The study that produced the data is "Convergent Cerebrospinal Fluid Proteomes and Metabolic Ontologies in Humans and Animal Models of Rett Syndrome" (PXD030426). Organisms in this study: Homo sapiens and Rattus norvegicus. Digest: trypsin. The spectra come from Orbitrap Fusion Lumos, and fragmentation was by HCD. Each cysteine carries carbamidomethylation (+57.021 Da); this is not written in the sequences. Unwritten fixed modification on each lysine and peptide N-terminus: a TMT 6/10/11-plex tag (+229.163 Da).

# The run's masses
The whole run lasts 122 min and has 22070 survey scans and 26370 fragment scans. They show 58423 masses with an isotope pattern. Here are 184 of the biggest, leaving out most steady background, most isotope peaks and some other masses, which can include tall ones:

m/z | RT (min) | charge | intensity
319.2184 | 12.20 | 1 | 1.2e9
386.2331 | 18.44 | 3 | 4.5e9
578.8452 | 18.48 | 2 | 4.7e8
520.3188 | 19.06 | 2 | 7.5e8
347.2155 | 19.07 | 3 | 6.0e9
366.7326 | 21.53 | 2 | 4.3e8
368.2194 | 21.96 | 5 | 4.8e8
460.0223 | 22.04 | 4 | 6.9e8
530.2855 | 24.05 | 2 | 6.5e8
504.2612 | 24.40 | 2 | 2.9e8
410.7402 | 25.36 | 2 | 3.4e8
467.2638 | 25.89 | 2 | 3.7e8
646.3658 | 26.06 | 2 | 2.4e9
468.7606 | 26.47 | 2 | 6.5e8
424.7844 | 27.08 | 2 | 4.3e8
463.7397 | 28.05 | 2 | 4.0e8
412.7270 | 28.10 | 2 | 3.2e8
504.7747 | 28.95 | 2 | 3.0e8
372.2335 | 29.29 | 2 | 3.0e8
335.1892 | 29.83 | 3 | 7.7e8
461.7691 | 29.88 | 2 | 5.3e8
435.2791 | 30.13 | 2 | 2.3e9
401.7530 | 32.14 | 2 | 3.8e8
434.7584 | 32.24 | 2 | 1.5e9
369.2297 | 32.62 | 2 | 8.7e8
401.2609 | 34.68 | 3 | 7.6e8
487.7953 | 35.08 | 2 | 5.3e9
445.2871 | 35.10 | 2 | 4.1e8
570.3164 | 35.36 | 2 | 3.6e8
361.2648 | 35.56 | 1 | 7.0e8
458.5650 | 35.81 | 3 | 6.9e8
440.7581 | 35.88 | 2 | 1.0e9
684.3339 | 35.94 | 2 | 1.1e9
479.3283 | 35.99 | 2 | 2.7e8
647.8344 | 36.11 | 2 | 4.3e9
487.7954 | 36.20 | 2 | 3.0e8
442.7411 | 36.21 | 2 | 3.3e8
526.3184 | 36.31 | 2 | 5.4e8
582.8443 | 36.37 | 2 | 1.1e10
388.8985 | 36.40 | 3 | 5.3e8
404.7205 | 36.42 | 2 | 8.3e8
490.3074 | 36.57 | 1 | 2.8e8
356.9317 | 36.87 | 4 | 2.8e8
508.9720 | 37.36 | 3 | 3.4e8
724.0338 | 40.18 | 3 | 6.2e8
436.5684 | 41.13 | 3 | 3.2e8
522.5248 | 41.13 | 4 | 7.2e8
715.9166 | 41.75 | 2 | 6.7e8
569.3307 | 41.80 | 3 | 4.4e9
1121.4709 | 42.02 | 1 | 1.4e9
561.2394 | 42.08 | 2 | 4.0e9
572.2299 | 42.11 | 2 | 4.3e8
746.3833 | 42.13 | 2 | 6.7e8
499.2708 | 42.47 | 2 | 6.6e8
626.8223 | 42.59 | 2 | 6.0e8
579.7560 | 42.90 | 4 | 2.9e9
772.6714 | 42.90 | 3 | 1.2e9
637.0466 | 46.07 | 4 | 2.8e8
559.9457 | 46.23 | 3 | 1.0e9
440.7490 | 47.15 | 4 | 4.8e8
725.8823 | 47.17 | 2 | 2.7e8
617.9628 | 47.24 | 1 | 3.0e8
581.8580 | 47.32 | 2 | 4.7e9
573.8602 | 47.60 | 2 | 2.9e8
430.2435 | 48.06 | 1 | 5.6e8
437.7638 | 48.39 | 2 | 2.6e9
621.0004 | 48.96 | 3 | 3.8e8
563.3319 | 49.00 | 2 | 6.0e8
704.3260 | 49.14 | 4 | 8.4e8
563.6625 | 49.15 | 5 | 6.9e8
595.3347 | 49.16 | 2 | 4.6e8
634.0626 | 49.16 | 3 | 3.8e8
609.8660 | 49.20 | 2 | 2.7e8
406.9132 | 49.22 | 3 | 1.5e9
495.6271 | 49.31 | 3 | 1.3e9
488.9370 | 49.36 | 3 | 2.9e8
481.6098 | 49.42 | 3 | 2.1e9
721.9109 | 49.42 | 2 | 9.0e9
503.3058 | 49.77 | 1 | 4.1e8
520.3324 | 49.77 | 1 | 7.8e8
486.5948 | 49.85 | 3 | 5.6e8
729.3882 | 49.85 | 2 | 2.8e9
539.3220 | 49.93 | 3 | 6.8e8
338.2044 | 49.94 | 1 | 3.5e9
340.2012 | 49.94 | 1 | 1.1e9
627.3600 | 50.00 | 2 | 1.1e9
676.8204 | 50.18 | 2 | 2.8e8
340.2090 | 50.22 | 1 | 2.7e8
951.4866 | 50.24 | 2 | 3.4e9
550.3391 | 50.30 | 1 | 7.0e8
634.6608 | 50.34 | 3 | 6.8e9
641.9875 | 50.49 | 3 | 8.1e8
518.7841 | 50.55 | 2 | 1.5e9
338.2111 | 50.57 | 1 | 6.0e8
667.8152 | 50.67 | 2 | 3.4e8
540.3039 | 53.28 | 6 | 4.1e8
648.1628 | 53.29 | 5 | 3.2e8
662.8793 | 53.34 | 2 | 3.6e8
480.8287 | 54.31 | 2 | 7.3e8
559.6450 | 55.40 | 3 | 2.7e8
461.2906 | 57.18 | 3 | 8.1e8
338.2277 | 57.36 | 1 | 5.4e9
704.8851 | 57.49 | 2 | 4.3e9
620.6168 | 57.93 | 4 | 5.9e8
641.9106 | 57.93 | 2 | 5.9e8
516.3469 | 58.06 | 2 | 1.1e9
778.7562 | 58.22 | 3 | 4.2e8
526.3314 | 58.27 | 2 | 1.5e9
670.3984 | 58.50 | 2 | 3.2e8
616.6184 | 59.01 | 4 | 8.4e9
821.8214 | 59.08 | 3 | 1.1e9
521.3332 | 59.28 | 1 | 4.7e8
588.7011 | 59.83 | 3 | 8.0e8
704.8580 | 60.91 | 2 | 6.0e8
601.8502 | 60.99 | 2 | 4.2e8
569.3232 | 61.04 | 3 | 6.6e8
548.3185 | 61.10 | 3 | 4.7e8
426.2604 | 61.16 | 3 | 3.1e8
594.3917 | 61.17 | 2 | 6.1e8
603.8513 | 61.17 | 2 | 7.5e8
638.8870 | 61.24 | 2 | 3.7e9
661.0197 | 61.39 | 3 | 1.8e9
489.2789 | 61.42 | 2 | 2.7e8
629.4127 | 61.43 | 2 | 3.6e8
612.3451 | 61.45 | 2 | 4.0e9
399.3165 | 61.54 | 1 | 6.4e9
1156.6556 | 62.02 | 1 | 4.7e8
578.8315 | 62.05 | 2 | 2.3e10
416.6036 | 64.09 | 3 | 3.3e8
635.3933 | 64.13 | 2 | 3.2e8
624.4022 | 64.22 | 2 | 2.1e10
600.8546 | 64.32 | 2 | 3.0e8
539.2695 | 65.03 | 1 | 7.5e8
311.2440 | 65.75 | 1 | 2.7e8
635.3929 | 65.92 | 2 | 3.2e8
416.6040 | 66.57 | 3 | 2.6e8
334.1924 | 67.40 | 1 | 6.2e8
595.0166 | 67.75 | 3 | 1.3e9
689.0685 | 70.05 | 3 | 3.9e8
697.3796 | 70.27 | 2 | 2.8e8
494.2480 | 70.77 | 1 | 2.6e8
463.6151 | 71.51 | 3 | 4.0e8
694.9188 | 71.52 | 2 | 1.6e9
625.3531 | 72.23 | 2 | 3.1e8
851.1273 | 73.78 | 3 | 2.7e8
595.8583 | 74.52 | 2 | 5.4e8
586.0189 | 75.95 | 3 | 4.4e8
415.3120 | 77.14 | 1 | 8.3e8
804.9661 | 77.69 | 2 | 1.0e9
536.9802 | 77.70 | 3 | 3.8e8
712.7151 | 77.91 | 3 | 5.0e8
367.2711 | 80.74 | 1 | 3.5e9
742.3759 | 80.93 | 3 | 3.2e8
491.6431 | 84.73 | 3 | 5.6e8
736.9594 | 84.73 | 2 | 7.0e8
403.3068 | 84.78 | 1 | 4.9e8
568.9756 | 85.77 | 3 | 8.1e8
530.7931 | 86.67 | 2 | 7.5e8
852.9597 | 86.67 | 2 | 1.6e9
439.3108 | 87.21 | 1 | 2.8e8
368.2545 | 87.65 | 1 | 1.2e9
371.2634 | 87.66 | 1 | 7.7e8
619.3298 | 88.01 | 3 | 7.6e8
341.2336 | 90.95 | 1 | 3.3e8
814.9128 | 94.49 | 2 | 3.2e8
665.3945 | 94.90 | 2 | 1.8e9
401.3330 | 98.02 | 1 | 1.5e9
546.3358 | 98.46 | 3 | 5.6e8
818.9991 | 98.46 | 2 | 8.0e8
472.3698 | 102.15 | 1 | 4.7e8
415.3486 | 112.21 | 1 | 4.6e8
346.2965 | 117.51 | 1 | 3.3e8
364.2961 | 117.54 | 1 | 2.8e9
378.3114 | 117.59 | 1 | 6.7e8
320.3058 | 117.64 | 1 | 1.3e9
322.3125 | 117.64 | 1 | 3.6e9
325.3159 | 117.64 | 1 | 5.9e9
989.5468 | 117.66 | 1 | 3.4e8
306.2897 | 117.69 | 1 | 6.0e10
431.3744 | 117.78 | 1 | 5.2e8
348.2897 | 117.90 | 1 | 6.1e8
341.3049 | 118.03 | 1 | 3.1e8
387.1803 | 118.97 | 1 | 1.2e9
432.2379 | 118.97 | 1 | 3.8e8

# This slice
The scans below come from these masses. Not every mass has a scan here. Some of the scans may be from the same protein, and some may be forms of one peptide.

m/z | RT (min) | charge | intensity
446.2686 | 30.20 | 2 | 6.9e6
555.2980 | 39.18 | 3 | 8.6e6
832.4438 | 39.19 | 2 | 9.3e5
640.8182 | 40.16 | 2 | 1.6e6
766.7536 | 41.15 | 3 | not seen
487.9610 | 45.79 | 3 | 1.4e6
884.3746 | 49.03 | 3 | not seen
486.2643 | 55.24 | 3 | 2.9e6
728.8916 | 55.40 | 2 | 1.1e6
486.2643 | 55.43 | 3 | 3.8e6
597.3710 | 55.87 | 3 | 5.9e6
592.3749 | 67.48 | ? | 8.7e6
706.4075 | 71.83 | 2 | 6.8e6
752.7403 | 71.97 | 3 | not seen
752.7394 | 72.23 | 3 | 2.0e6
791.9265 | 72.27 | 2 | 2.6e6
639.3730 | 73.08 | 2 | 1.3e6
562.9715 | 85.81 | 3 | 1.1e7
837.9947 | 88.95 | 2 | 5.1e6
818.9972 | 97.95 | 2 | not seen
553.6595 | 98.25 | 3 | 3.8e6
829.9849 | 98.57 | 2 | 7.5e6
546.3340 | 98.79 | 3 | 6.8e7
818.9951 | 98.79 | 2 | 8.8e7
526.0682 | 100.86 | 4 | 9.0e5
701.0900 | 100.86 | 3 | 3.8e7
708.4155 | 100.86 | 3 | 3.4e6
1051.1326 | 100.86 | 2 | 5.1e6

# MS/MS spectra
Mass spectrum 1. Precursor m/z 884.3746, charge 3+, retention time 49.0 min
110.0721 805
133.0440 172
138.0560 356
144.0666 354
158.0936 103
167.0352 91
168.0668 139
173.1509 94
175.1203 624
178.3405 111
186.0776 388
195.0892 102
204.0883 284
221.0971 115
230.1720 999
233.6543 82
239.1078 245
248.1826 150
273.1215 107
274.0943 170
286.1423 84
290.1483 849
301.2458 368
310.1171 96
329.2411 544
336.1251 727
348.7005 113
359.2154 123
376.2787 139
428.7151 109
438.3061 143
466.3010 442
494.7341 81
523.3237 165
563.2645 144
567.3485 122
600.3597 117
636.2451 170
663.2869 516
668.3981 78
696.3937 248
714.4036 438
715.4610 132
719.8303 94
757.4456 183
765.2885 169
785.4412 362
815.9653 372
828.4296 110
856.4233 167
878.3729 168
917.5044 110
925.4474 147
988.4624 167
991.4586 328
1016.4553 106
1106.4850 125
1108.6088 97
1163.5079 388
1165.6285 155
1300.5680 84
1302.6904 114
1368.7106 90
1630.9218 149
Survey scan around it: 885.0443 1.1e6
Top hit: not identified

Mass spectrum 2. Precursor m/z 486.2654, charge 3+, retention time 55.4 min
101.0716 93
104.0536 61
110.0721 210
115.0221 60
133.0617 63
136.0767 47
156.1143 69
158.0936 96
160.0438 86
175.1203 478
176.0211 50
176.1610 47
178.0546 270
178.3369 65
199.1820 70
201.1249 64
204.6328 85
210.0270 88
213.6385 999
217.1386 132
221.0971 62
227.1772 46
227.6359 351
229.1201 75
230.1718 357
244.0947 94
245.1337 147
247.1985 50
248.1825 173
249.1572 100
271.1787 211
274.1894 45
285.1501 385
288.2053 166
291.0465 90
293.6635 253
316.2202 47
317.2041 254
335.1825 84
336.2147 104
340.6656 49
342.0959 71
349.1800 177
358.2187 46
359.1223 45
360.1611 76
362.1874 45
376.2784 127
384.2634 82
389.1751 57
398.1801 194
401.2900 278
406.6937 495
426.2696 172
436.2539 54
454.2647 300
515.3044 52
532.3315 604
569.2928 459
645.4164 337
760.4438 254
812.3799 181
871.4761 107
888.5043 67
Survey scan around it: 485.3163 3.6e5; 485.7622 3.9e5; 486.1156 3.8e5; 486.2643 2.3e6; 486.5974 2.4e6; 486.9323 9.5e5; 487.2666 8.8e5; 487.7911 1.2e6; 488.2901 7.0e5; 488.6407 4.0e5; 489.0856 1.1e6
Top hit: SHDQDIMLLR - confident
Protein: Kallikrein-6 (KLK6, Q92876, Homo sapiens)
Marked peaks: 532.3315 [y4]; 406.6937 [b5(2+)]; 175.1203 [y1]; 569.2928 [b3]; 285.1501 [b3(2+)]; 230.1718 [whole tag]; 227.6359 [b2(2+)]; 645.4164 [y5]; 454.2647 [b2]; 401.2900 [y3]; 760.4438 [y6]; 317.2041 [b1]; 271.1787 [y2-17]; 110.0721 [imm(H)]; 398.1801 [b5-17(2+)]; 812.3799 [b5]; 349.1800 [b4(2+)]; 426.2696 [a2]; 288.2053 [y2]; 245.1337 [internal IM]; 217.1386 [internal IM-28]; 871.4761 [y7-17]; 158.0936 [y1-17]; 244.0947 [internal DQ]; 101.0716 [imm(Q)]; 335.1825 [y8(3+)]; 384.2634 [y3-17]; 360.1611 [internal DIM]; 229.1201 [internal DI]; 199.1820 [internal LL-28]; 888.5043 [y7]; 201.1249 [internal DI-28]; 104.0536 [imm(M)]; 436.2539 [b2-18]; 515.3044 [y4-17]; 340.6656 [b4-17(2+)]; 227.1772 [internal LL]; 358.2187 [internal IML]; 359.1223 [internal DQD]

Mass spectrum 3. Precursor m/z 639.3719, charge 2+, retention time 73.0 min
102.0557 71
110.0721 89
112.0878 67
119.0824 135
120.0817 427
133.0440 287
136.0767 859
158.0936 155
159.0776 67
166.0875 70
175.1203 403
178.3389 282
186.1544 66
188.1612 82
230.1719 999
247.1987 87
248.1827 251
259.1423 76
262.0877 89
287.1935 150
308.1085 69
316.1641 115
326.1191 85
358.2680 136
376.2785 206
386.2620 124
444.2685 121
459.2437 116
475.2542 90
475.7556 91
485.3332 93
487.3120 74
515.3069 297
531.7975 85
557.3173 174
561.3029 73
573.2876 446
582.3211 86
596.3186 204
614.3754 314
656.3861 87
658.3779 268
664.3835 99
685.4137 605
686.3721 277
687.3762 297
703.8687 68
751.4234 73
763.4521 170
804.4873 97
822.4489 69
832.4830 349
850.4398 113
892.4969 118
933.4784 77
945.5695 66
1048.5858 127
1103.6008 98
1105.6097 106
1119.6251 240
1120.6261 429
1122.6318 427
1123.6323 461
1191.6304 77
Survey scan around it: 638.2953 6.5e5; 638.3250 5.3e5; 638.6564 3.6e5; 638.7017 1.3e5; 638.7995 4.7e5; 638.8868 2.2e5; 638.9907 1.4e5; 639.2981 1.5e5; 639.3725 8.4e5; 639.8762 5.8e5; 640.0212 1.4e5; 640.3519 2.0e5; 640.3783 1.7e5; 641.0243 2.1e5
Top hit: GVEVAFLGTR - confident
Protein: Voltage-dependent calcium channel subunit alpha-2/delta-3 (CACNA2D3, Q8IZS8, Homo sapiens)
Marked peaks: 230.1719 [whole tag]; 685.4137 [b5]; 120.0817 [imm(F)]; 175.1203 [y1]; 832.4830 [b6]; 614.3754 [b4]; 515.3069 [b3]; 763.4521 [y7]; 158.0936 [y1-17]; 287.1935 [b1]; 358.2680 [a2]; 386.2620 [b2]; 892.4969 [y8]; 316.1641 [y3-17]; 664.3835 [y6]; 804.4873 [a6]; 259.1423 [y2-17]; 487.3120 [a3]; 102.0557 [imm(E)]; 112.0878 [imm(R-17)]; 945.5695 [b7]

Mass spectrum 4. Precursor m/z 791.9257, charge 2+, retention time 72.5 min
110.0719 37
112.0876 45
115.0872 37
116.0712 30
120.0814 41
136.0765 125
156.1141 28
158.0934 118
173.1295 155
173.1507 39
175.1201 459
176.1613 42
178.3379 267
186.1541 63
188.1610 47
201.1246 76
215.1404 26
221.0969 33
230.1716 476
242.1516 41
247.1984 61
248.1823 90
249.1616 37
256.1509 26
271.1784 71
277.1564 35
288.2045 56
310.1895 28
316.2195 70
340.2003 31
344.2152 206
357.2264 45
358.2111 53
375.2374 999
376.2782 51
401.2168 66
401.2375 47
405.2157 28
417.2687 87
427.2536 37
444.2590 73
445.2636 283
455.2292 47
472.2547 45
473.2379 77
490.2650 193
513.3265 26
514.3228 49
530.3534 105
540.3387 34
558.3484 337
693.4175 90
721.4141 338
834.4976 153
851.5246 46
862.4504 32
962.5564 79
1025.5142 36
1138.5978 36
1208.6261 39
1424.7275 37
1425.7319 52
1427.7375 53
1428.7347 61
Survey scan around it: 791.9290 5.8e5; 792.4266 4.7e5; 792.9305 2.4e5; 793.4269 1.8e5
Top hit: NTLYLEMNSLR - confident
Protein: Ig-like domain-containing protein (ENSRNOG00000067603, A0A8I6A6C3, Rattus norvegicus)
Marked peaks: 375.2374 [y3]; 230.1716 [whole tag]; 175.1201 [y1]; 721.4141 [b4]; 558.3484 [b3]; 445.2636 [b2]; 344.2152 [b1]; 173.1295 [internal SL-28]; 834.4976 [b5]; 136.0765 [imm(Y)]; 158.0934 [y1-17]; 530.3534 [a3]; 693.4175 [a4]; 417.2687 [a2]; 201.1246 [internal SL]; 271.1784 [y2-17]; 316.2195 [a1]; 288.2045 [y2]; 358.2111 [y3-17]; 472.2547 [y4-17]; 112.0876 [imm(R-17)]; 357.2264 [y3-18]; 1208.6261 [b8]; 249.1616 [internal LY-28]; 427.2536 [b2-18]; 1025.5142 [y8]; 1138.5978 [y9]; 277.1564 [internal LY]; 540.3387 [b3-18]; 862.4504 [y7]; 215.1404 [internal TL]

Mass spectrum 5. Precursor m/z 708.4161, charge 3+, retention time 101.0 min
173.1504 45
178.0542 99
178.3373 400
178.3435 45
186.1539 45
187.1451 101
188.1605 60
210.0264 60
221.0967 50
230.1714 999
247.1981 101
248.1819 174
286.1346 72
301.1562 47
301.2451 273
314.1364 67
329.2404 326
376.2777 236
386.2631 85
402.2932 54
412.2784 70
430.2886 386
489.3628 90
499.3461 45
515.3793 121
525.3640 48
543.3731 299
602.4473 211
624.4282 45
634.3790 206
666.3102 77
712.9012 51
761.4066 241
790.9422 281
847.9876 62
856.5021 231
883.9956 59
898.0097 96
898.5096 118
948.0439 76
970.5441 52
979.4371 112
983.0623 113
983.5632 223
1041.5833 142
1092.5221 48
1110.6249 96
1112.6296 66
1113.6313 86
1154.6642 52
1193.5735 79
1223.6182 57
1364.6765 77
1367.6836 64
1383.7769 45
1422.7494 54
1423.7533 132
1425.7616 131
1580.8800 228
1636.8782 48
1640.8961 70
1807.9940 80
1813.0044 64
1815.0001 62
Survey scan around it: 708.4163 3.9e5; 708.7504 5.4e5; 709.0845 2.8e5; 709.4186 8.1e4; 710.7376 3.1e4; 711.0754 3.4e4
Top hit: VTIPTDLIASSGDIIK, carrying a sodium ion in place of a proton (+21.982 Da) at an undetermined site - probable
Protein: Dystroglycan 1 (DAG1, Q14118, Homo sapiens)
Marked peaks: 230.1714 [whole tag]; 430.2886 [b2]; 329.2404 [b1]; 543.3731 [b3]; 790.9422 [y13(2+)]; 301.2451 [a1]; 376.2777 [y1]; 856.5021 [b6]; 1580.8800 [y13]; 602.4473 [y3]; 634.3790 [y10(2+)]; 1041.5833 [y8]; 515.3793 [a3]; 898.5096 [y15(2+) isotope]; 898.0097 [y15(2+)]; 489.3628 [y2]; 412.2784 [b2-18]; 314.1364 [internal PTD]; 402.2932 [a2]; 970.5441 [y7]; 1154.6642 [y9]; 525.3640 [b3-18]

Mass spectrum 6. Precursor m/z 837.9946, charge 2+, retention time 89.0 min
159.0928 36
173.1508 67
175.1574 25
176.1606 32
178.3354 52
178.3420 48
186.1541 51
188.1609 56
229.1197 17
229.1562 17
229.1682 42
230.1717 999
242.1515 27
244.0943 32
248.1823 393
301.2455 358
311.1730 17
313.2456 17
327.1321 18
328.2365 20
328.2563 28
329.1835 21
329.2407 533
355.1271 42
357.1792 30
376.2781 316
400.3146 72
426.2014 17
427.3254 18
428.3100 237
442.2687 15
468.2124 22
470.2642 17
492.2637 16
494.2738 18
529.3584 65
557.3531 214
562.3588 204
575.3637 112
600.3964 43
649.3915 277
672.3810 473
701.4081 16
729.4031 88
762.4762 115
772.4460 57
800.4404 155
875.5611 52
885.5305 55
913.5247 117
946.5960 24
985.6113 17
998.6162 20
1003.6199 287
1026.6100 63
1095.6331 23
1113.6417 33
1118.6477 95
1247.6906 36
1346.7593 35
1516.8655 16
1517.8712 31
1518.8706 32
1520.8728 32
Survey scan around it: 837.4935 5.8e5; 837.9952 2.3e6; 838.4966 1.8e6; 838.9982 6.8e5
Top hit: VVEN(+0.98)GALLSWK - confident
Protein: Dystroglycan 1 (DAG1, Q14118, Homo sapiens)
Marked peaks: 230.1717 [whole tag]; 329.2407 [b1]; 672.3810 [b4]; 301.2455 [a1]; 376.2781 [y1]; 1003.6199 [y7]; 649.3915 [y3]; 428.3100 [b2]; 557.3531 [b3]; 562.3588 [y2]; 800.4404 [b6]; 913.5247 [b7]; 762.4762 [y4]; 1118.6477 [y8]; 729.4031 [b5]; 400.3146 [a2]; 529.3584 [a3]; 1026.6100 [b8]; 772.4460 [a6]; 885.5305 [a7]; 875.5611 [y5]; 1247.6906 [y9]; 159.0928 [imm(W)]; 1346.7593 [y10]; 1113.6417 [b9]; 244.0943 [internal N(+0.98)GA]; 357.1792 [internal N(+0.98)GAL]; 242.1515 [internal GAL]; 946.5960 [y6]; 1095.6331 [b9-18]; 998.6162 [a8]; 229.1197 [internal VE]; 985.6113 [y7-18]; 701.4081 [a5]

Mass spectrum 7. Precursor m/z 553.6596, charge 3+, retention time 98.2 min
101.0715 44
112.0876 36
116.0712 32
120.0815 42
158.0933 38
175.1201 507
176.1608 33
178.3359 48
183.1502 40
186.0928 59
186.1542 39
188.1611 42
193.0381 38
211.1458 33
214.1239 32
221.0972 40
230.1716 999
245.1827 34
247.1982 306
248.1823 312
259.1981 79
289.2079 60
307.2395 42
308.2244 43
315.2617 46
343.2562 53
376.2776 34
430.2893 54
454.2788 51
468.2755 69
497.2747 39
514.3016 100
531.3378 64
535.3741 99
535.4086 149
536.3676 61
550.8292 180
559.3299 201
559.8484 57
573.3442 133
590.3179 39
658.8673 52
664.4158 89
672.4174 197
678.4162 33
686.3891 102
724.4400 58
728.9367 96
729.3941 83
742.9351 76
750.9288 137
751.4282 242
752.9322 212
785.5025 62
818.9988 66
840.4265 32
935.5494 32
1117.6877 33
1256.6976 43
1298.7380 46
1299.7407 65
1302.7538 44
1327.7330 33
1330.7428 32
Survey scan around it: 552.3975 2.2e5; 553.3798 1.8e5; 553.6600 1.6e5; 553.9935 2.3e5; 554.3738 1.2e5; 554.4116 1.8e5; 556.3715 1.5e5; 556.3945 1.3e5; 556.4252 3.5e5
Top hit: unknown

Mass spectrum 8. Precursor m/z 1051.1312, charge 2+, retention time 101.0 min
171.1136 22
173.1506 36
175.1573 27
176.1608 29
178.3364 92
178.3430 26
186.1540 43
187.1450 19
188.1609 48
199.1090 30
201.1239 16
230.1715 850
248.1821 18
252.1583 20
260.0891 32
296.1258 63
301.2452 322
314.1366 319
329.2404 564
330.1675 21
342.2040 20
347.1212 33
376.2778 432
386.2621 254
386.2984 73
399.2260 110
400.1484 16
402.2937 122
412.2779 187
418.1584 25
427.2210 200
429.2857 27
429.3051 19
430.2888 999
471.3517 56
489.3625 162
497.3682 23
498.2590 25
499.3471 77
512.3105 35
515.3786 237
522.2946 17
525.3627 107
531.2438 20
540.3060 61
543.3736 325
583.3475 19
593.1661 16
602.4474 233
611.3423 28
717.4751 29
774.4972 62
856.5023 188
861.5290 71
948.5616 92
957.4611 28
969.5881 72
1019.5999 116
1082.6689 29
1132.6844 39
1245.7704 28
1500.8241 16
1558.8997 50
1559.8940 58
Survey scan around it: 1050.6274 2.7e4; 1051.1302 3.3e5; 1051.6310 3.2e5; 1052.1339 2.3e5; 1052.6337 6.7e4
Against scan 5, the neutral mass is about 21.98 Da lighter. The peaks in common include that scan's b1, b2, b3, b6, y1, y2 and y3. Moved by the same mass: that scan's y7 to 948.5616, y8 to 1019.5999, y9 to 1132.6844, y13 to 1558.8997.
Top hit: VTIPTDLIASSGDIIK - confident
Protein: Dystroglycan 1 (DAG1, Q14118, Homo sapiens)
Marked peaks: 430.2888 [b2]; 230.1715 [whole tag]; 329.2404 [b1]; 376.2778 [y1]; 543.3736 [b3]; 301.2452 [a1]; 314.1366 [internal PTD]; 515.3786 [a3]; 602.4474 [y3]; 427.2210 [internal IPTD]; 856.5023 [b6]; 412.2779 [b2-18]; 489.3625 [y2]; 402.2937 [a2]; 1019.5999 [y8]; 399.2260 [internal GDII]; 525.3627 [b3-18]; 948.5616 [y7]; 969.5881 [b7]; 861.5290 [y6]; 296.1258 [internal PTD-18]; 774.4972 [y5]; 540.3060 [internal PTDLI]; 1559.8940 [y13 isotope]; 471.3517 [y2-18]; 1558.8997 [y13]; 1132.6844 [y9]; 347.1212 [internal SSGD]; 260.0891 [internal SGD]; 199.1090 [internal PT]; 717.4751 [y4]; 1082.6689 [b8]; 611.3423 [internal PTDLIA]; 1245.7704 [y10]; 171.1136 [internal PT-28]; 330.1675 [internal TDL]; 342.2040 [internal DLI]

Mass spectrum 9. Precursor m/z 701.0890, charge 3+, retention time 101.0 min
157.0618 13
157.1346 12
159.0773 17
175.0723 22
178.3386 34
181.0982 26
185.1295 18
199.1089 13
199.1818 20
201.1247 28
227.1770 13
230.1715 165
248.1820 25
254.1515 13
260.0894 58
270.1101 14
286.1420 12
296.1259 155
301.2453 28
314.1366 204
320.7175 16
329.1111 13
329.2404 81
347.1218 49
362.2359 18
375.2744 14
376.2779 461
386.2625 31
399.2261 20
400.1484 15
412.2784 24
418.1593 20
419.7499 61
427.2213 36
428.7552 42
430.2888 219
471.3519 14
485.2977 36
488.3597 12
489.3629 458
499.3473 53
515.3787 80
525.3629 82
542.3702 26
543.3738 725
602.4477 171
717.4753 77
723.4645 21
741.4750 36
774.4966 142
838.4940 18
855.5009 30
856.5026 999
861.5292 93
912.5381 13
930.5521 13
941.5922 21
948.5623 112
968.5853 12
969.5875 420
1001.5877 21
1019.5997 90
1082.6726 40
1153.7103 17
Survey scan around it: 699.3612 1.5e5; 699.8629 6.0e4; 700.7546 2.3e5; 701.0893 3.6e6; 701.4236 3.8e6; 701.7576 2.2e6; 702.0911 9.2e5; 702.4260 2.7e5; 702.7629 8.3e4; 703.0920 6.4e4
Same neutral mass as scan 8, in a different charge state and at about the same time. Shared peaks include scan 8's y1, y2, y3, y4, y5, y6, y7 and y8.
Top hit: VTIPTDLIASSGDIIK - confident
Protein: Dystroglycan 1 (DAG1, Q14118, Homo sapiens)
Marked peaks: 856.5026 [b6]; 543.3738 [b3]; 376.2779 [y1]; 489.3629 [y2]; 969.5875 [b7]; 430.2888 [b2]; 314.1366 [internal PTD]; 602.4477 [y3]; 230.1715 [whole tag]; 296.1259 [internal PTD-18]; 774.4966 [y5]; 948.5623 [y7]; 861.5292 [y6]; 1019.5997 [y8]; 525.3629 [b3-18]; 329.2404 [b1]; 515.3787 [a3]; 717.4753 [y4]; 260.0894 [internal SGD]; 347.1218 [internal SSGD]; 1082.6726 [b8]; 427.2213 [internal IPTD]; 741.4750 [b5]; 301.2453 [a1]; 181.0982 [internal PT-18]; 412.2784 [b2-18]; 175.0723 [internal SS]; 723.4645 [b5-18]; 941.5922 [a7]; 1001.5877 [y8-18]; 399.2261 [internal GDII]; 199.1818 [internal LI-28]; 185.1295 [internal IA]; 838.4940 [b6-18]; 1153.7103 [b9]; 159.0773 [internal AS]; 471.3519 [y2-18]; 157.0618 [internal SS-18]; 227.1770 [internal LI]; 199.1089 [internal PT]; 930.5521 [y7-18]; 157.1346 [internal IA-28]; 286.1420 [internal GDI]

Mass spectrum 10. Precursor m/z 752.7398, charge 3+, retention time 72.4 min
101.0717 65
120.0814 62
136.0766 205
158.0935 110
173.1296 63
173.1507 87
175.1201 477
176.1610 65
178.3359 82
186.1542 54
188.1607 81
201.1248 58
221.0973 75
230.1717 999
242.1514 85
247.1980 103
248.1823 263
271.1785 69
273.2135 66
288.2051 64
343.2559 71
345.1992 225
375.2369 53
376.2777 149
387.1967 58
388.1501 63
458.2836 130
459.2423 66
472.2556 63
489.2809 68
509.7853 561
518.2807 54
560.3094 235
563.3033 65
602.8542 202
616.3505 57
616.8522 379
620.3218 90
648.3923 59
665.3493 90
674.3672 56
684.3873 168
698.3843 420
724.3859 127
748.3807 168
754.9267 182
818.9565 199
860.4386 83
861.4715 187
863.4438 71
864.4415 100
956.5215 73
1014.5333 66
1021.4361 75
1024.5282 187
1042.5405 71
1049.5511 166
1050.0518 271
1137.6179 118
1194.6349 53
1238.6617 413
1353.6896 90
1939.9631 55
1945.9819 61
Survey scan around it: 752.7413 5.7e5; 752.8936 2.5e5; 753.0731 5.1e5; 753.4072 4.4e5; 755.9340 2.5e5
Top hit: DNSKNTLYLQMNSLR with an M+1 precursor - possible or DNSKNTLYLEMNSLR - unlikely
Marked peaks (top candidate): 230.1717 [whole tag]; 175.1201 [y1]; 1238.6617 [y10]; 560.3094 [y9-18(2+)]; 345.1992 [b1]; 136.0766 [imm(Y)]; 861.4715 [y7]; 1024.5282 [y8]; 748.3807 [y6]; 1137.6179 [y9]; 158.0935 [y1-17]; 620.3218 [y5]; 271.1785 [y2-17]; 489.2809 [y4]; 459.2423 [b2]; 101.0717 [imm(Q)]; 288.2051 [y2]; 472.2556 [y4-17]; 518.2807 [a3]; 375.2369 [y3]

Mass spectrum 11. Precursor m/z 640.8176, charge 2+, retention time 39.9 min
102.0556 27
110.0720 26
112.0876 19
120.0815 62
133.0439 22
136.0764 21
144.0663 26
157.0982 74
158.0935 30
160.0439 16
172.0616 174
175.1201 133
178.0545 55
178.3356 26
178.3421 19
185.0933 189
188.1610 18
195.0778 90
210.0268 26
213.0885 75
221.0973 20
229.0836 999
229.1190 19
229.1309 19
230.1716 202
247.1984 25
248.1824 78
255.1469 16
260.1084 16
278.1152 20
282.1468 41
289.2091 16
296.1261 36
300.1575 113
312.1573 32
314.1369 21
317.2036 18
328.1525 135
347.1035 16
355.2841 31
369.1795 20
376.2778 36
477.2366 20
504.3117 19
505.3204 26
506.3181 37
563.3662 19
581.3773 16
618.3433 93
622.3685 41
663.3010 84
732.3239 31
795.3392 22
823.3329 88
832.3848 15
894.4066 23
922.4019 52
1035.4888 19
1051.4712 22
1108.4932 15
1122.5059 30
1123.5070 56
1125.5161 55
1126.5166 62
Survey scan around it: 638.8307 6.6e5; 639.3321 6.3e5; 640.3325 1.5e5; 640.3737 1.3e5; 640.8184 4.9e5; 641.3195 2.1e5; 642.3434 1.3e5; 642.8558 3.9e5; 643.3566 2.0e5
Top hit: SCADCVLAR - probable
Protein: Semaphorin-4C (SEMA4C, Q9C0C4, Homo sapiens)
Marked peaks: 230.1716 [whole tag]; 175.1201 [y1]; 618.3433 [y5]; 823.3329 [b5]; 663.3010 [b4]; 922.4019 [b6]; 158.0935 [y1-17]; 894.4066 [a6]; 133.0439 [imm(C(cam))]; 795.3392 [a5]; 477.2366 [b2]; 229.1309 [y2-17]; 1035.4888 [b7]; 112.0876 [imm(R-17)]; 317.2036 [b1]; 289.2091 [a1]

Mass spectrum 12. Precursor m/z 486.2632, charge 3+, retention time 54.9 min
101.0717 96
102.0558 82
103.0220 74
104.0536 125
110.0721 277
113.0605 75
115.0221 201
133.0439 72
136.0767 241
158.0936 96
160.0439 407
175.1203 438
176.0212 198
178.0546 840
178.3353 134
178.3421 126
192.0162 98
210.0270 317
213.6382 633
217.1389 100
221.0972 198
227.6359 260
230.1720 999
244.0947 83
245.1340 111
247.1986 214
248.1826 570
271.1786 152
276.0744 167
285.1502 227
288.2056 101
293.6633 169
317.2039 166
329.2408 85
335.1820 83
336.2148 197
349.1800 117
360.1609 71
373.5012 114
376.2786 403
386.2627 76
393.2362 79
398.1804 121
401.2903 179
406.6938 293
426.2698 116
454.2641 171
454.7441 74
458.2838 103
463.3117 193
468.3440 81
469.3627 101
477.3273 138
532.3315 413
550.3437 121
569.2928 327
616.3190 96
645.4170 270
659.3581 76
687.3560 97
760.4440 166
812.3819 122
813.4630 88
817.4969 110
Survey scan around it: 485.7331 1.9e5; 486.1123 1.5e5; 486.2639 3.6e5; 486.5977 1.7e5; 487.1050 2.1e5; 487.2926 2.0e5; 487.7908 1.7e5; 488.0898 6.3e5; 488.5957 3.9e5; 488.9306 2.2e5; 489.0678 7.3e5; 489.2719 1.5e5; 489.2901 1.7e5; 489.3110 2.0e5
The same precursor as scan 2 and at about the same time. Recurring here: scan 2's b5(2+), y1, y2, y3, y4, y5, y6 and y8(3+).
Top hit: SHDQDIMLLR - confident
Protein: Kallikrein-6 (KLK6, Q92876, Homo sapiens)
Marked peaks: 230.1720 [whole tag]; 175.1203 [y1]; 532.3315 [y4]; 569.2928 [b3]; 406.6938 [b5(2+)]; 110.0721 [imm(H)]; 645.4170 [y5]; 227.6359 [b2(2+)]; 285.1502 [b3(2+)]; 401.2903 [y3]; 454.2641 [b2]; 760.4440 [y6]; 317.2039 [b1]; 271.1786 [y2-17]; 104.0536 [imm(M)]; 812.3819 [b5]; 398.1804 [b5-17(2+)]; 349.1800 [b4(2+)]; 426.2698 [a2]; 288.2056 [y2]; 158.0936 [y1-17]; 101.0717 [imm(Q)]; 335.1820 [y8(3+)]; 360.1609 [internal DIM]

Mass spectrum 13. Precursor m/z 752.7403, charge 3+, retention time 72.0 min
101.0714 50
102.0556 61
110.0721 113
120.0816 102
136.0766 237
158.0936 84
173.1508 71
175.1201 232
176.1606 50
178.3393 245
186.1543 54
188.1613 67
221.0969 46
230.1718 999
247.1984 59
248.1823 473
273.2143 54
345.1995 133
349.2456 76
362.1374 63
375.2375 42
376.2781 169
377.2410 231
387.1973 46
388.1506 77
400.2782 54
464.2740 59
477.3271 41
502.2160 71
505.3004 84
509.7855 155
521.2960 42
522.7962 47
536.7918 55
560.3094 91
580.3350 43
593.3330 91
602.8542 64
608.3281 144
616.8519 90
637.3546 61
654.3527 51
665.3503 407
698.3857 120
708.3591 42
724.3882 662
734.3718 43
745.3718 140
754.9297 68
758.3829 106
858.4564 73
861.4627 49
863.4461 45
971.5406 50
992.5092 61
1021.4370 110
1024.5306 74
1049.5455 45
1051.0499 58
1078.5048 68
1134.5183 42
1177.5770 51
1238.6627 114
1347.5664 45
Top hit: DNSKNTLYLEMNSLR - possible or DNSKNTLYLQMNSLR with an M+1 precursor - unlikely
Protein: Ig-like domain-containing protein (ENSRNOG00000067603, A0A8I6A6C3, Rattus norvegicus), if the peptide is right
Marked peaks (top candidate): 230.1718 [whole tag]; 136.0766 [imm(Y)]; 175.1201 [y1]; 345.1995 [b1]; 158.0936 [y1-17]; 102.0556 [imm(E)]; 375.2375 [y3]

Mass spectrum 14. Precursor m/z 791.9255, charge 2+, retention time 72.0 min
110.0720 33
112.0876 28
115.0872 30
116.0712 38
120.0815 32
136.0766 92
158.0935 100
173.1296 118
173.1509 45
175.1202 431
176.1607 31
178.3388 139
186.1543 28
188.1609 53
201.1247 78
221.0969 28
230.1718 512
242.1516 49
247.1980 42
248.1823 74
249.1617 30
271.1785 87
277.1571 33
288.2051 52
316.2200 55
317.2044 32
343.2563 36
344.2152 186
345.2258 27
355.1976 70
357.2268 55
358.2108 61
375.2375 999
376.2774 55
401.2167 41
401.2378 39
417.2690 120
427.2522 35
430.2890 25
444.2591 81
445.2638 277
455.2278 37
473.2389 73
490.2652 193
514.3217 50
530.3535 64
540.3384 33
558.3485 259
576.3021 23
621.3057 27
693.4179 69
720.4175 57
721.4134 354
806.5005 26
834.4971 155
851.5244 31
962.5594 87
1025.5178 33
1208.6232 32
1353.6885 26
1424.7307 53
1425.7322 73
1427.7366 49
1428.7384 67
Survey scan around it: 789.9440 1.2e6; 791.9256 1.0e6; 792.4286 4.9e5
Same precursor as scan 4 and at about the same time. Shared peaks include that scan's b3, b4, b5, b8, y1, y2, y3 and y8.
Top hit: NTLYLEMNSLR - confident
Protein: Ig-like domain-containing protein (ENSRNOG00000067603, A0A8I6A6C3, Rattus norvegicus)
Marked peaks: 375.2375 [y3]; 230.1718 [whole tag]; 175.1202 [y1]; 721.4134 [b4]; 445.2638 [b2]; 558.3485 [b3]; 344.2152 [b1]; 834.4971 [b5]; 417.2690 [a2]; 173.1296 [internal SL-28]; 158.0935 [y1-17]; 136.0766 [imm(Y)]; 271.1785 [y2-17]; 201.1247 [internal SL]; 693.4179 [a4]; 530.3535 [a3]; 358.2108 [y3-17]; 316.2200 [a1]; 357.2268 [y3-18]; 288.2051 [y2]; 427.2522 [b2-18]; 540.3384 [b3-18]; 277.1571 [internal LY]; 1025.5178 [y8]; 1208.6232 [b8]; 249.1617 [internal LY-28]; 112.0876 [imm(R-17)]; 806.5005 [a5]

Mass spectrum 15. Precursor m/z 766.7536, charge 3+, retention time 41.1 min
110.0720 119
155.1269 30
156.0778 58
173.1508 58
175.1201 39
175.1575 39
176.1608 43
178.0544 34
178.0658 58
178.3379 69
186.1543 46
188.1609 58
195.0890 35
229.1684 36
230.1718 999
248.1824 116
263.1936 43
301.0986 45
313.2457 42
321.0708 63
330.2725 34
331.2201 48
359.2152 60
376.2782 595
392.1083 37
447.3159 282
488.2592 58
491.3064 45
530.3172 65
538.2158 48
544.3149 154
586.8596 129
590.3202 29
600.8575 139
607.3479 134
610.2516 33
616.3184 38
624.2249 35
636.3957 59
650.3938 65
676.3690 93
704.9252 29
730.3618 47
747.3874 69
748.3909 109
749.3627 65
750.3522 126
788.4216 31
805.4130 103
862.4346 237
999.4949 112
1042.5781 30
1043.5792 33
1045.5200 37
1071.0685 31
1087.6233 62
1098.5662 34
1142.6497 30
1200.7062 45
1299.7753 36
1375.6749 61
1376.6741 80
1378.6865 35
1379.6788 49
Top hit: EEQNKLVHGGPCDK - confident
Protein: Kallikrein-6 (KLK6, Q92876, Homo sapiens)
Marked peaks: 230.1718 [whole tag]; 376.2782 [y1]; 862.4346 [y6]; 544.3149 [b5(2+)]; 600.8575 [b6(2+)]; 110.0720 [imm(H)]; 999.4949 [y7]; 748.3909 [y4]; 805.4130 [y5]; 650.3938 [b7(2+)]; 1087.6233 [b5]; 359.2152 [b1]; 488.2592 [b2]; 331.2201 [a1]; 730.3618 [b4]; 491.3064 [y2]; 1200.7062 [b6]; 616.3184 [b3]; 1299.7753 [b7]; 1098.5662 [y8]

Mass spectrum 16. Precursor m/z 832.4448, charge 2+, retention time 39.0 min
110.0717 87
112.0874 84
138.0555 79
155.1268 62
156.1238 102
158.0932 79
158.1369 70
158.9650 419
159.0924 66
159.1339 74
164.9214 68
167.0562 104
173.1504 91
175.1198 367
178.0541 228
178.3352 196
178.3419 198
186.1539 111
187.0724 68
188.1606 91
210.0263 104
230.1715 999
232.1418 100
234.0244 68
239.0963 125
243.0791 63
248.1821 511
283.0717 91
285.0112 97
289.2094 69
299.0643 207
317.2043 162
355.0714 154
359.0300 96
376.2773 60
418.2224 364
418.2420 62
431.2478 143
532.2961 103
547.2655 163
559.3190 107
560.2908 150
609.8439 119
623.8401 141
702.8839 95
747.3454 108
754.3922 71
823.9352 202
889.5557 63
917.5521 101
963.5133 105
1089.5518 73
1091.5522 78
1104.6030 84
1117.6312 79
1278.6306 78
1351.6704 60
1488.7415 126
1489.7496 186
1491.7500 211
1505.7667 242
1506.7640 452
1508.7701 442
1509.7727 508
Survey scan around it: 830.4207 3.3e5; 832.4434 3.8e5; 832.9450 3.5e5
Top hit: SNEKAEEWGR - confident
Protein: Serum amyloid A-4 protein (SAA4, P35542, Homo sapiens)
Marked peaks: 230.1715 [whole tag]; 175.1198 [y1]; 418.2224 [y3]; 823.9352 [p-17(2+)]; 547.2655 [y4]; 317.2043 [b1]; 560.2908 [b3]; 431.2478 [b2]; 623.8401 [b7(2+)]; 747.3454 [y6]; 559.3190 [b6(2+)]; 532.2961 [a3]; 917.5521 [b4]; 232.1418 [y2]; 112.0874 [imm(R-17)]; 1104.6030 [y7]; 158.0932 [y1-17]; 1117.6312 [b6]; 289.2094 [a1]; 159.0924 [imm(W)]; 889.5557 [a4]

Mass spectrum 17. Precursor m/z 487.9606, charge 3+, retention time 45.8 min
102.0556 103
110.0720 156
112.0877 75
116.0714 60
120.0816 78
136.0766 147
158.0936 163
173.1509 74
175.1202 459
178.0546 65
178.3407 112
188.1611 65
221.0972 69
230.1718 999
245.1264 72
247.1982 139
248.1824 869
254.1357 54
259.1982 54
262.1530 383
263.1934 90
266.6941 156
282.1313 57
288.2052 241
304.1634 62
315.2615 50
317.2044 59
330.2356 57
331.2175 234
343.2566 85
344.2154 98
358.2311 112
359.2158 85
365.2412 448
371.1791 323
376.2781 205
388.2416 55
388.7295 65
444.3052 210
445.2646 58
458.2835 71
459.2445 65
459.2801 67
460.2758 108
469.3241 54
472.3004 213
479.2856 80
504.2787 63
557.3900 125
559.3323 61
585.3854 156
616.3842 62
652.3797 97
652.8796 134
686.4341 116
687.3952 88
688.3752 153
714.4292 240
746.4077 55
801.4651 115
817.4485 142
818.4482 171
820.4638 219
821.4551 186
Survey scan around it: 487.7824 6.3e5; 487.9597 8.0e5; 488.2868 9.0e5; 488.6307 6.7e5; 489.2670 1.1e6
Top hit: TILEDEKR - confident
Protein: Low-density lipoprotein receptor (LDLR, P01130, Homo sapiens)
Marked peaks: 230.1718 [whole tag]; 175.1202 [y1]; 331.2175 [b1]; 444.3052 [b2]; 158.0936 [y1-17]; 266.6941 [y2(2+)]; 557.3900 [b3]; 686.4341 [b4]; 801.4651 [b5]; 102.0556 [imm(E)]; 112.0877 [imm(R-17)]; 388.7295 [y4(2+)]

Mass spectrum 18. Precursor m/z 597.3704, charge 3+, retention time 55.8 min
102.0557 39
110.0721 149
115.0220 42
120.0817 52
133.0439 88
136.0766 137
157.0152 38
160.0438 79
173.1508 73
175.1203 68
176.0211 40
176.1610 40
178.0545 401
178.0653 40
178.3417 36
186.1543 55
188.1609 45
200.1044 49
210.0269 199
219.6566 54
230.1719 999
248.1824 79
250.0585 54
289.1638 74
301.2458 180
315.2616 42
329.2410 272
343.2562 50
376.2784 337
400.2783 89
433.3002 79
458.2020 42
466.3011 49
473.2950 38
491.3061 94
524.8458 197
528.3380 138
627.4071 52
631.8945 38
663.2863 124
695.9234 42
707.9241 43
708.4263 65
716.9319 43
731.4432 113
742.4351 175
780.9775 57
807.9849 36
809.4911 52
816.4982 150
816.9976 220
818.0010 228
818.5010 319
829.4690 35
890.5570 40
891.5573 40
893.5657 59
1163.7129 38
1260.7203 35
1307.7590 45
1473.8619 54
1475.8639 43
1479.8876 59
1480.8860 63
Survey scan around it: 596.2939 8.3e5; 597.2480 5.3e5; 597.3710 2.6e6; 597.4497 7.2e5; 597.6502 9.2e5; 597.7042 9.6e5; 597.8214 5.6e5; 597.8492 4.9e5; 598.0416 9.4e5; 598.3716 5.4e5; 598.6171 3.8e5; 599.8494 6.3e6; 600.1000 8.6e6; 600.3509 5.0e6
Top hit: VAQVDSLKDK - confident
Protein: Cytokine-like protein 1 (CYTL1, Q9NRR1, Homo sapiens)
Marked peaks: 230.1719 [whole tag]; 376.2784 [y1]; 329.2410 [b1]; 524.8458 [y5(2+)]; 301.2458 [a1]; 742.4351 [b5]; 528.3380 [b3]; 731.4432 [y9(2+)]; 491.3061 [y2]; 400.2783 [b2]; 708.4263 [b9(2+) isotope]; 627.4071 [b4]; 707.9241 [b9(2+)]; 695.9234 [y8(2+)]; 631.8945 [y7(2+)]; 473.2950 [y2-18]; 1163.7129 [y6]; 829.4690 [b6]

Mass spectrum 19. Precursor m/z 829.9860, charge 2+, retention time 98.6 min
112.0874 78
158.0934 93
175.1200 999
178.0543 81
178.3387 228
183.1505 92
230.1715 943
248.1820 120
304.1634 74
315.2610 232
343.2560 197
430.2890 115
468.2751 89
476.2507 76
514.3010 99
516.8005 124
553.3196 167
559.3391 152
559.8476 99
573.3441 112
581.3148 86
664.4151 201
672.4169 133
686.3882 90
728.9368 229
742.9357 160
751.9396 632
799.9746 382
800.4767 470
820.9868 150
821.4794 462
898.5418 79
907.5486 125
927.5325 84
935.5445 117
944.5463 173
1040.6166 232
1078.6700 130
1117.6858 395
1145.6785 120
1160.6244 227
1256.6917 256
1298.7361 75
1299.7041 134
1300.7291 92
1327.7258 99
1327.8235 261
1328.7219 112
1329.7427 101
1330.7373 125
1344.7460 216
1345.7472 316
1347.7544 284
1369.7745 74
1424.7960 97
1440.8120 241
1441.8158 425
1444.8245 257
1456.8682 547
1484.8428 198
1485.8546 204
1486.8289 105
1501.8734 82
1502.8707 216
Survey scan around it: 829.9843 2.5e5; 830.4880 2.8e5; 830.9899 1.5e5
Top hit: LSELIQPLPLER with a sodium ion in place of a proton (+21.982 Da); the site is not settled - probable
Protein: Kallikrein-6 (KLK6, Q92876, Homo sapiens)
Marked peaks: 175.1200 [y1]; 230.1715 [whole tag]; 821.4794 [p-17(2+)]; 1117.6858 [a8]; 315.2610 [a1]; 343.2560 [b1]; 553.3196 [a3]; 820.9868 [p-18(2+)]; 1299.7041 [y11-17]; 1078.6700 [y9]; 907.5486 [a6]; 1145.6785 [b8]; 935.5445 [b6]; 430.2890 [b2]; 514.3010 [y4]; 158.0934 [y1-17]; 581.3148 [b3]; 112.0874 [imm(R-17)]; 304.1634 [y2]

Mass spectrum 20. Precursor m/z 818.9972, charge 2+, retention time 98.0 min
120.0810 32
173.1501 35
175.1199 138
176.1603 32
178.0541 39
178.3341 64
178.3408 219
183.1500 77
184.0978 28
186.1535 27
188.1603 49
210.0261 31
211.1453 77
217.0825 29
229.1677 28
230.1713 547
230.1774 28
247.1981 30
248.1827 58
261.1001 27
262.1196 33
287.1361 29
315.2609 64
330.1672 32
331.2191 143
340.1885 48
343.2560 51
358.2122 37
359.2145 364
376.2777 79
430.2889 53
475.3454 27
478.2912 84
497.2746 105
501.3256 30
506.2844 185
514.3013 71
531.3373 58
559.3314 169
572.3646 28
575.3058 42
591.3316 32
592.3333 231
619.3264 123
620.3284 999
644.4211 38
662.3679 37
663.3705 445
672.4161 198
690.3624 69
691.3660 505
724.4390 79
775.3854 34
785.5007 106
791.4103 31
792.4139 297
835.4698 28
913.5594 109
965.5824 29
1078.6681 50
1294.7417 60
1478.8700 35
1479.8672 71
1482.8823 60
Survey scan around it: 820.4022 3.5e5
Against scan 19, the neutral mass is about 21.98 Da lighter. Shared peaks include scan 19's b1, b2, y1, y4 and y9. Shifted by that mass: scan 19's b3 to 559.3314, b6 to 913.5594.
Top hit: LSELIQPLPLER - confident
Protein: Kallikrein-6 (KLK6, Q92876, Homo sapiens)
Marked peaks: 230.1713 [whole tag]; 672.4161 [b4]; 559.3314 [b3]; 175.1199 [y1]; 913.5594 [b6]; 785.5007 [b5]; 497.2746 [y4-17]; 724.4390 [y6]; 514.3013 [y4]; 315.2609 [a1]; 1294.7417 [y11]; 531.3373 [a3]; 430.2889 [b2]; 343.2560 [b1]; 1078.6681 [y9]; 340.1885 [internal PLE]; 644.4211 [a4]; 330.1672 [internal SEL]; 965.5824 [y8]; 287.1361 [y2-17]; 835.4698 [y7-17]

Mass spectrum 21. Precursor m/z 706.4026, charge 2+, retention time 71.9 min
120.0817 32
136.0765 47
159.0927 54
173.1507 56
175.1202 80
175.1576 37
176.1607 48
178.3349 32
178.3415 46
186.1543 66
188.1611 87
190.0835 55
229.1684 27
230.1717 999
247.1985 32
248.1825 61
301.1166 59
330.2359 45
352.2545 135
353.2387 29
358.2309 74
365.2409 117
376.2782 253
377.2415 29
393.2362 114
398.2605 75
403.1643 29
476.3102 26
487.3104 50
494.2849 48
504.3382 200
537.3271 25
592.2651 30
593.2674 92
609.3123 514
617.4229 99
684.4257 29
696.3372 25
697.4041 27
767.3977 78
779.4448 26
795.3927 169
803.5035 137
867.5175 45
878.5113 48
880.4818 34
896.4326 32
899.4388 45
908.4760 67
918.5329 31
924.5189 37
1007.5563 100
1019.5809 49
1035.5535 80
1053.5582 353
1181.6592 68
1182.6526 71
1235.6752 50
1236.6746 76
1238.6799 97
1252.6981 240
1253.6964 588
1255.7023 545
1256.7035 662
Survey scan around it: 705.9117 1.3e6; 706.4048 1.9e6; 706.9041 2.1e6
Top hit: YTN(+0.98)WIQK - confident
Protein: Kallikrein-6 (KLK6, Q92876, Homo sapiens)
Marked peaks: 230.1717 [whole tag]; 609.3123 [b3]; 376.2782 [y1]; 504.3382 [y2]; 795.3927 [b4]; 803.5035 [y4]; 365.2409 [a1]; 393.2362 [b1]; 617.4229 [y3]; 767.3977 [a4]; 908.4760 [b5]; 159.0927 [imm(W)]; 487.3104 [y2-17]; 1019.5809 [y6]; 494.2849 [b2]; 136.0765 [imm(Y)]; 880.4818 [a5]; 918.5329 [y5]; 403.1643 [internal TN(+0.98)W]; 697.4041 [p-18(2+)]

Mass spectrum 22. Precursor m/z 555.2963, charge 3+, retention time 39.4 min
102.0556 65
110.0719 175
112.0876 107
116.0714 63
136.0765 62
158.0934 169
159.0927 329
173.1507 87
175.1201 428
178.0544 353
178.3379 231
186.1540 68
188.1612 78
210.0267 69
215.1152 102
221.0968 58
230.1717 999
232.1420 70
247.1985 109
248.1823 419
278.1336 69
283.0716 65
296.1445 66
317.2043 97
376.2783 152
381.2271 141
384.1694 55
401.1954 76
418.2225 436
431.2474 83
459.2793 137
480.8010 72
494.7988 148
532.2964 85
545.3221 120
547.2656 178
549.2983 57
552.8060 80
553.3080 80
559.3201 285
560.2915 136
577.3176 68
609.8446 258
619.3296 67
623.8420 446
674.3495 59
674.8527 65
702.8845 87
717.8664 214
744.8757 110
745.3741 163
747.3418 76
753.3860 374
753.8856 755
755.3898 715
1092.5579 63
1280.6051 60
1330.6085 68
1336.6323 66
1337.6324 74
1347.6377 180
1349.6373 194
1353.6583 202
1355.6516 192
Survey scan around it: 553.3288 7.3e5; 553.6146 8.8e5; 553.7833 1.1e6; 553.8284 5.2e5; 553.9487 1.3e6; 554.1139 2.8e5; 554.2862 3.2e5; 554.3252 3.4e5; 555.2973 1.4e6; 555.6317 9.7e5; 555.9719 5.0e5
The same neutral mass as scan 16, at another charge and at about the same time. Recurring here: that scan's b3, b6(2+), b7(2+), y1, y2, y3, y4 and y6.
Top hit: SNEKAEEWGR - confident
Protein: Serum amyloid A-4 protein (SAA4, P35542, Homo sapiens)
Marked peaks: 230.1717 [whole tag]; 623.8420 [b7(2+)]; 418.2225 [y3]; 175.1201 [y1]; 159.0927 [imm(W)]; 559.3201 [b6(2+)]; 547.2656 [y4]; 158.0934 [y1-17]; 494.7988 [b5(2+)]; 459.2793 [b4(2+)]; 560.2915 [b3]; 112.0876 [imm(R-17)]; 215.1152 [y2-17]; 317.2043 [b1]; 532.2964 [a3]; 431.2474 [b2]; 552.8060 [y7(2+)]; 553.3080 [y7(2+) isotope]; 747.3418 [y6]; 401.1954 [y3-17]; 232.1420 [y2]; 674.8527 [y9(2+) isotope]; 102.0556 [imm(E)]; 674.3495 [y9(2+)]; 549.2983 [p-18(3+)]

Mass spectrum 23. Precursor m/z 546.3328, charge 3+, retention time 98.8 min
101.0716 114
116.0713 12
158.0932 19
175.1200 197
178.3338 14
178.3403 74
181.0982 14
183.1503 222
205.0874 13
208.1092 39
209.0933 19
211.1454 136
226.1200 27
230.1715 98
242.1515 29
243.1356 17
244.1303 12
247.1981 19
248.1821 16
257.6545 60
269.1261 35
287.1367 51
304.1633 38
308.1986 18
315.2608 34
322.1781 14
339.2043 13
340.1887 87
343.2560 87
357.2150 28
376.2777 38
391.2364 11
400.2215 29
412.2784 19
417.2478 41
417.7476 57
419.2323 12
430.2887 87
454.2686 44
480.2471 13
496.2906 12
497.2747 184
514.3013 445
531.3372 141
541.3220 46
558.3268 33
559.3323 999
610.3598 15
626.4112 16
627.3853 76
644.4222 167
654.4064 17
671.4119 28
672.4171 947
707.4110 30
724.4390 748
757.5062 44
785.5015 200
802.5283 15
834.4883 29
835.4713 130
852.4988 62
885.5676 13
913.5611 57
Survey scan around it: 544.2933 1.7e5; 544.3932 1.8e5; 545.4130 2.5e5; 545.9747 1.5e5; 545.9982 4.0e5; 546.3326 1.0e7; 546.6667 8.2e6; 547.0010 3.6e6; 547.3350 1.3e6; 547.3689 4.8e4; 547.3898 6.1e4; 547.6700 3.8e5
Same neutral mass as scan 20, at another charge. Recurring here: that scan's b2, b3, b4, b5, b6, y1, y4 and y6.
Top hit: LSELIQPLPLER - confident
Protein: Kallikrein-6 (KLK6, Q92876, Homo sapiens)
Marked peaks: 559.3323 [b3]; 672.4171 [b4]; 724.4390 [y6]; 514.3013 [y4]; 183.1503 [internal PL-28]; 785.5015 [b5]; 175.1200 [y1]; 497.2747 [y4-17]; 644.4222 [a4]; 531.3372 [a3]; 211.1454 [internal PL]; 835.4713 [y7-17]; 101.0716 [imm(Q)]; 230.1715 [whole tag]; 340.1887 [internal PLE]; 343.2560 [b1]; 430.2887 [b2]; 627.3853 [y5]; 852.4988 [y7]; 257.6545 [y4(2+)]; 913.5611 [b6]; 417.7476 [y7-18(2+)]; 287.1367 [y2-17]; 541.3220 [b3-18]; 757.5062 [a5]; 417.2478 [y3]; 304.1633 [y2]; 315.2608 [a1]; 707.4110 [y6-17]; 242.1515 [internal IQ]; 400.2215 [y3-17]; 834.4883 [y7-18]; 226.1200 [internal QP]; 158.0932 [y1-17]; 412.2784 [b2-18]; 308.1986 [internal PLP]; 654.4064 [b4-18]; 243.1356 [internal EL]; 610.3598 [y5-17]; 322.1781 [internal PLE-18]; 885.5676 [a6]; 339.2043 [internal IQP]; 496.2906 [y4-18]

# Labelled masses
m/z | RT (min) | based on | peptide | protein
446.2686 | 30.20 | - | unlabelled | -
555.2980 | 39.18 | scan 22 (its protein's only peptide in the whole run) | SNEKAEEWGR | SAA4 (rests on one peptide)
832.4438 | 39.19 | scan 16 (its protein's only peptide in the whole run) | SNEKAEEWGR | SAA4 (rests on one peptide)
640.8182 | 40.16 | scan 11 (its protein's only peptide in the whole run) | SCADCVLAR | SEMA4C (rests on one peptide)
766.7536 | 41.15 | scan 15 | EEQNKLVHGGPCDK | KLK6
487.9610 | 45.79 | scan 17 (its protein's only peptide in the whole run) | TILEDEKR | LDLR (rests on one peptide)
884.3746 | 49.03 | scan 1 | unlabelled | -
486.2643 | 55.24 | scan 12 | SHDQDIMLLR | KLK6
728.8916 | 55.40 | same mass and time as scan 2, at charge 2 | SHDQDIMLLR | KLK6
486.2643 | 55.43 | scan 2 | SHDQDIMLLR | KLK6
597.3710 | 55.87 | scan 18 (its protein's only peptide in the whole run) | VAQVDSLKDK | CYTL1 (rests on one peptide)
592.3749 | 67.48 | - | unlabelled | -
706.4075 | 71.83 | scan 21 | YTN(+0.98)WIQK | KLK6
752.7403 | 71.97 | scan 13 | DNSKNTLYLEMNSLR (uncertain) | Ig-like domain-containing protein (A0A8I6A6C3), if the peptide is right
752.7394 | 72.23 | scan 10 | DNSKNTLYLQMNSLR with an M+1 precursor (uncertain) | -
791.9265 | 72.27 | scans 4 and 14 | NTLYLEMNSLR | Ig-like domain-containing protein (A0A8I6A6C3)
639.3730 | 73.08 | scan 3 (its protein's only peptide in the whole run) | GVEVAFLGTR | CACNA2D3 (rests on one peptide)
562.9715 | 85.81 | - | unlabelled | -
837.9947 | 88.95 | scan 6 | VVEN(+0.98)GALLSWK | DAG1
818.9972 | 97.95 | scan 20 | LSELIQPLPLER | KLK6
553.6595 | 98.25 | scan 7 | unlabelled | -
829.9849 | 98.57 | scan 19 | LSELIQPLPLER + a sodium ion in place of a proton (+21.982 Da) (site open) | KLK6
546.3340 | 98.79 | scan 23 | LSELIQPLPLER | KLK6
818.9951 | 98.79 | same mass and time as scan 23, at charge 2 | LSELIQPLPLER | KLK6
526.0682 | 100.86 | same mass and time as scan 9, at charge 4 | VTIPTDLIASSGDIIK | DAG1
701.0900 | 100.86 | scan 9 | VTIPTDLIASSGDIIK | DAG1
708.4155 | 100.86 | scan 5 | VTIPTDLIASSGDIIK with a sodium ion in place of a proton (+21.982 Da) (unlocalised) | DAG1
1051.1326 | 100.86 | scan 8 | VTIPTDLIASSGDIIK | DAG1

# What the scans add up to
- Scans 2, 12, 15, 19, 20, 21 and 23: 4 peptides of Kallikrein-6 (KLK6, Q92876, Homo sapiens). These scans cover residues 17-30, 102-111, 118-129 and 233-239 of its 244 residues.
- Scans 5, 6, 8 and 9: 2 peptides of Dystroglycan 1 (DAG1, Q14118, Homo sapiens). These scans cover residues 80-95 and 251-261 of its 895 residues.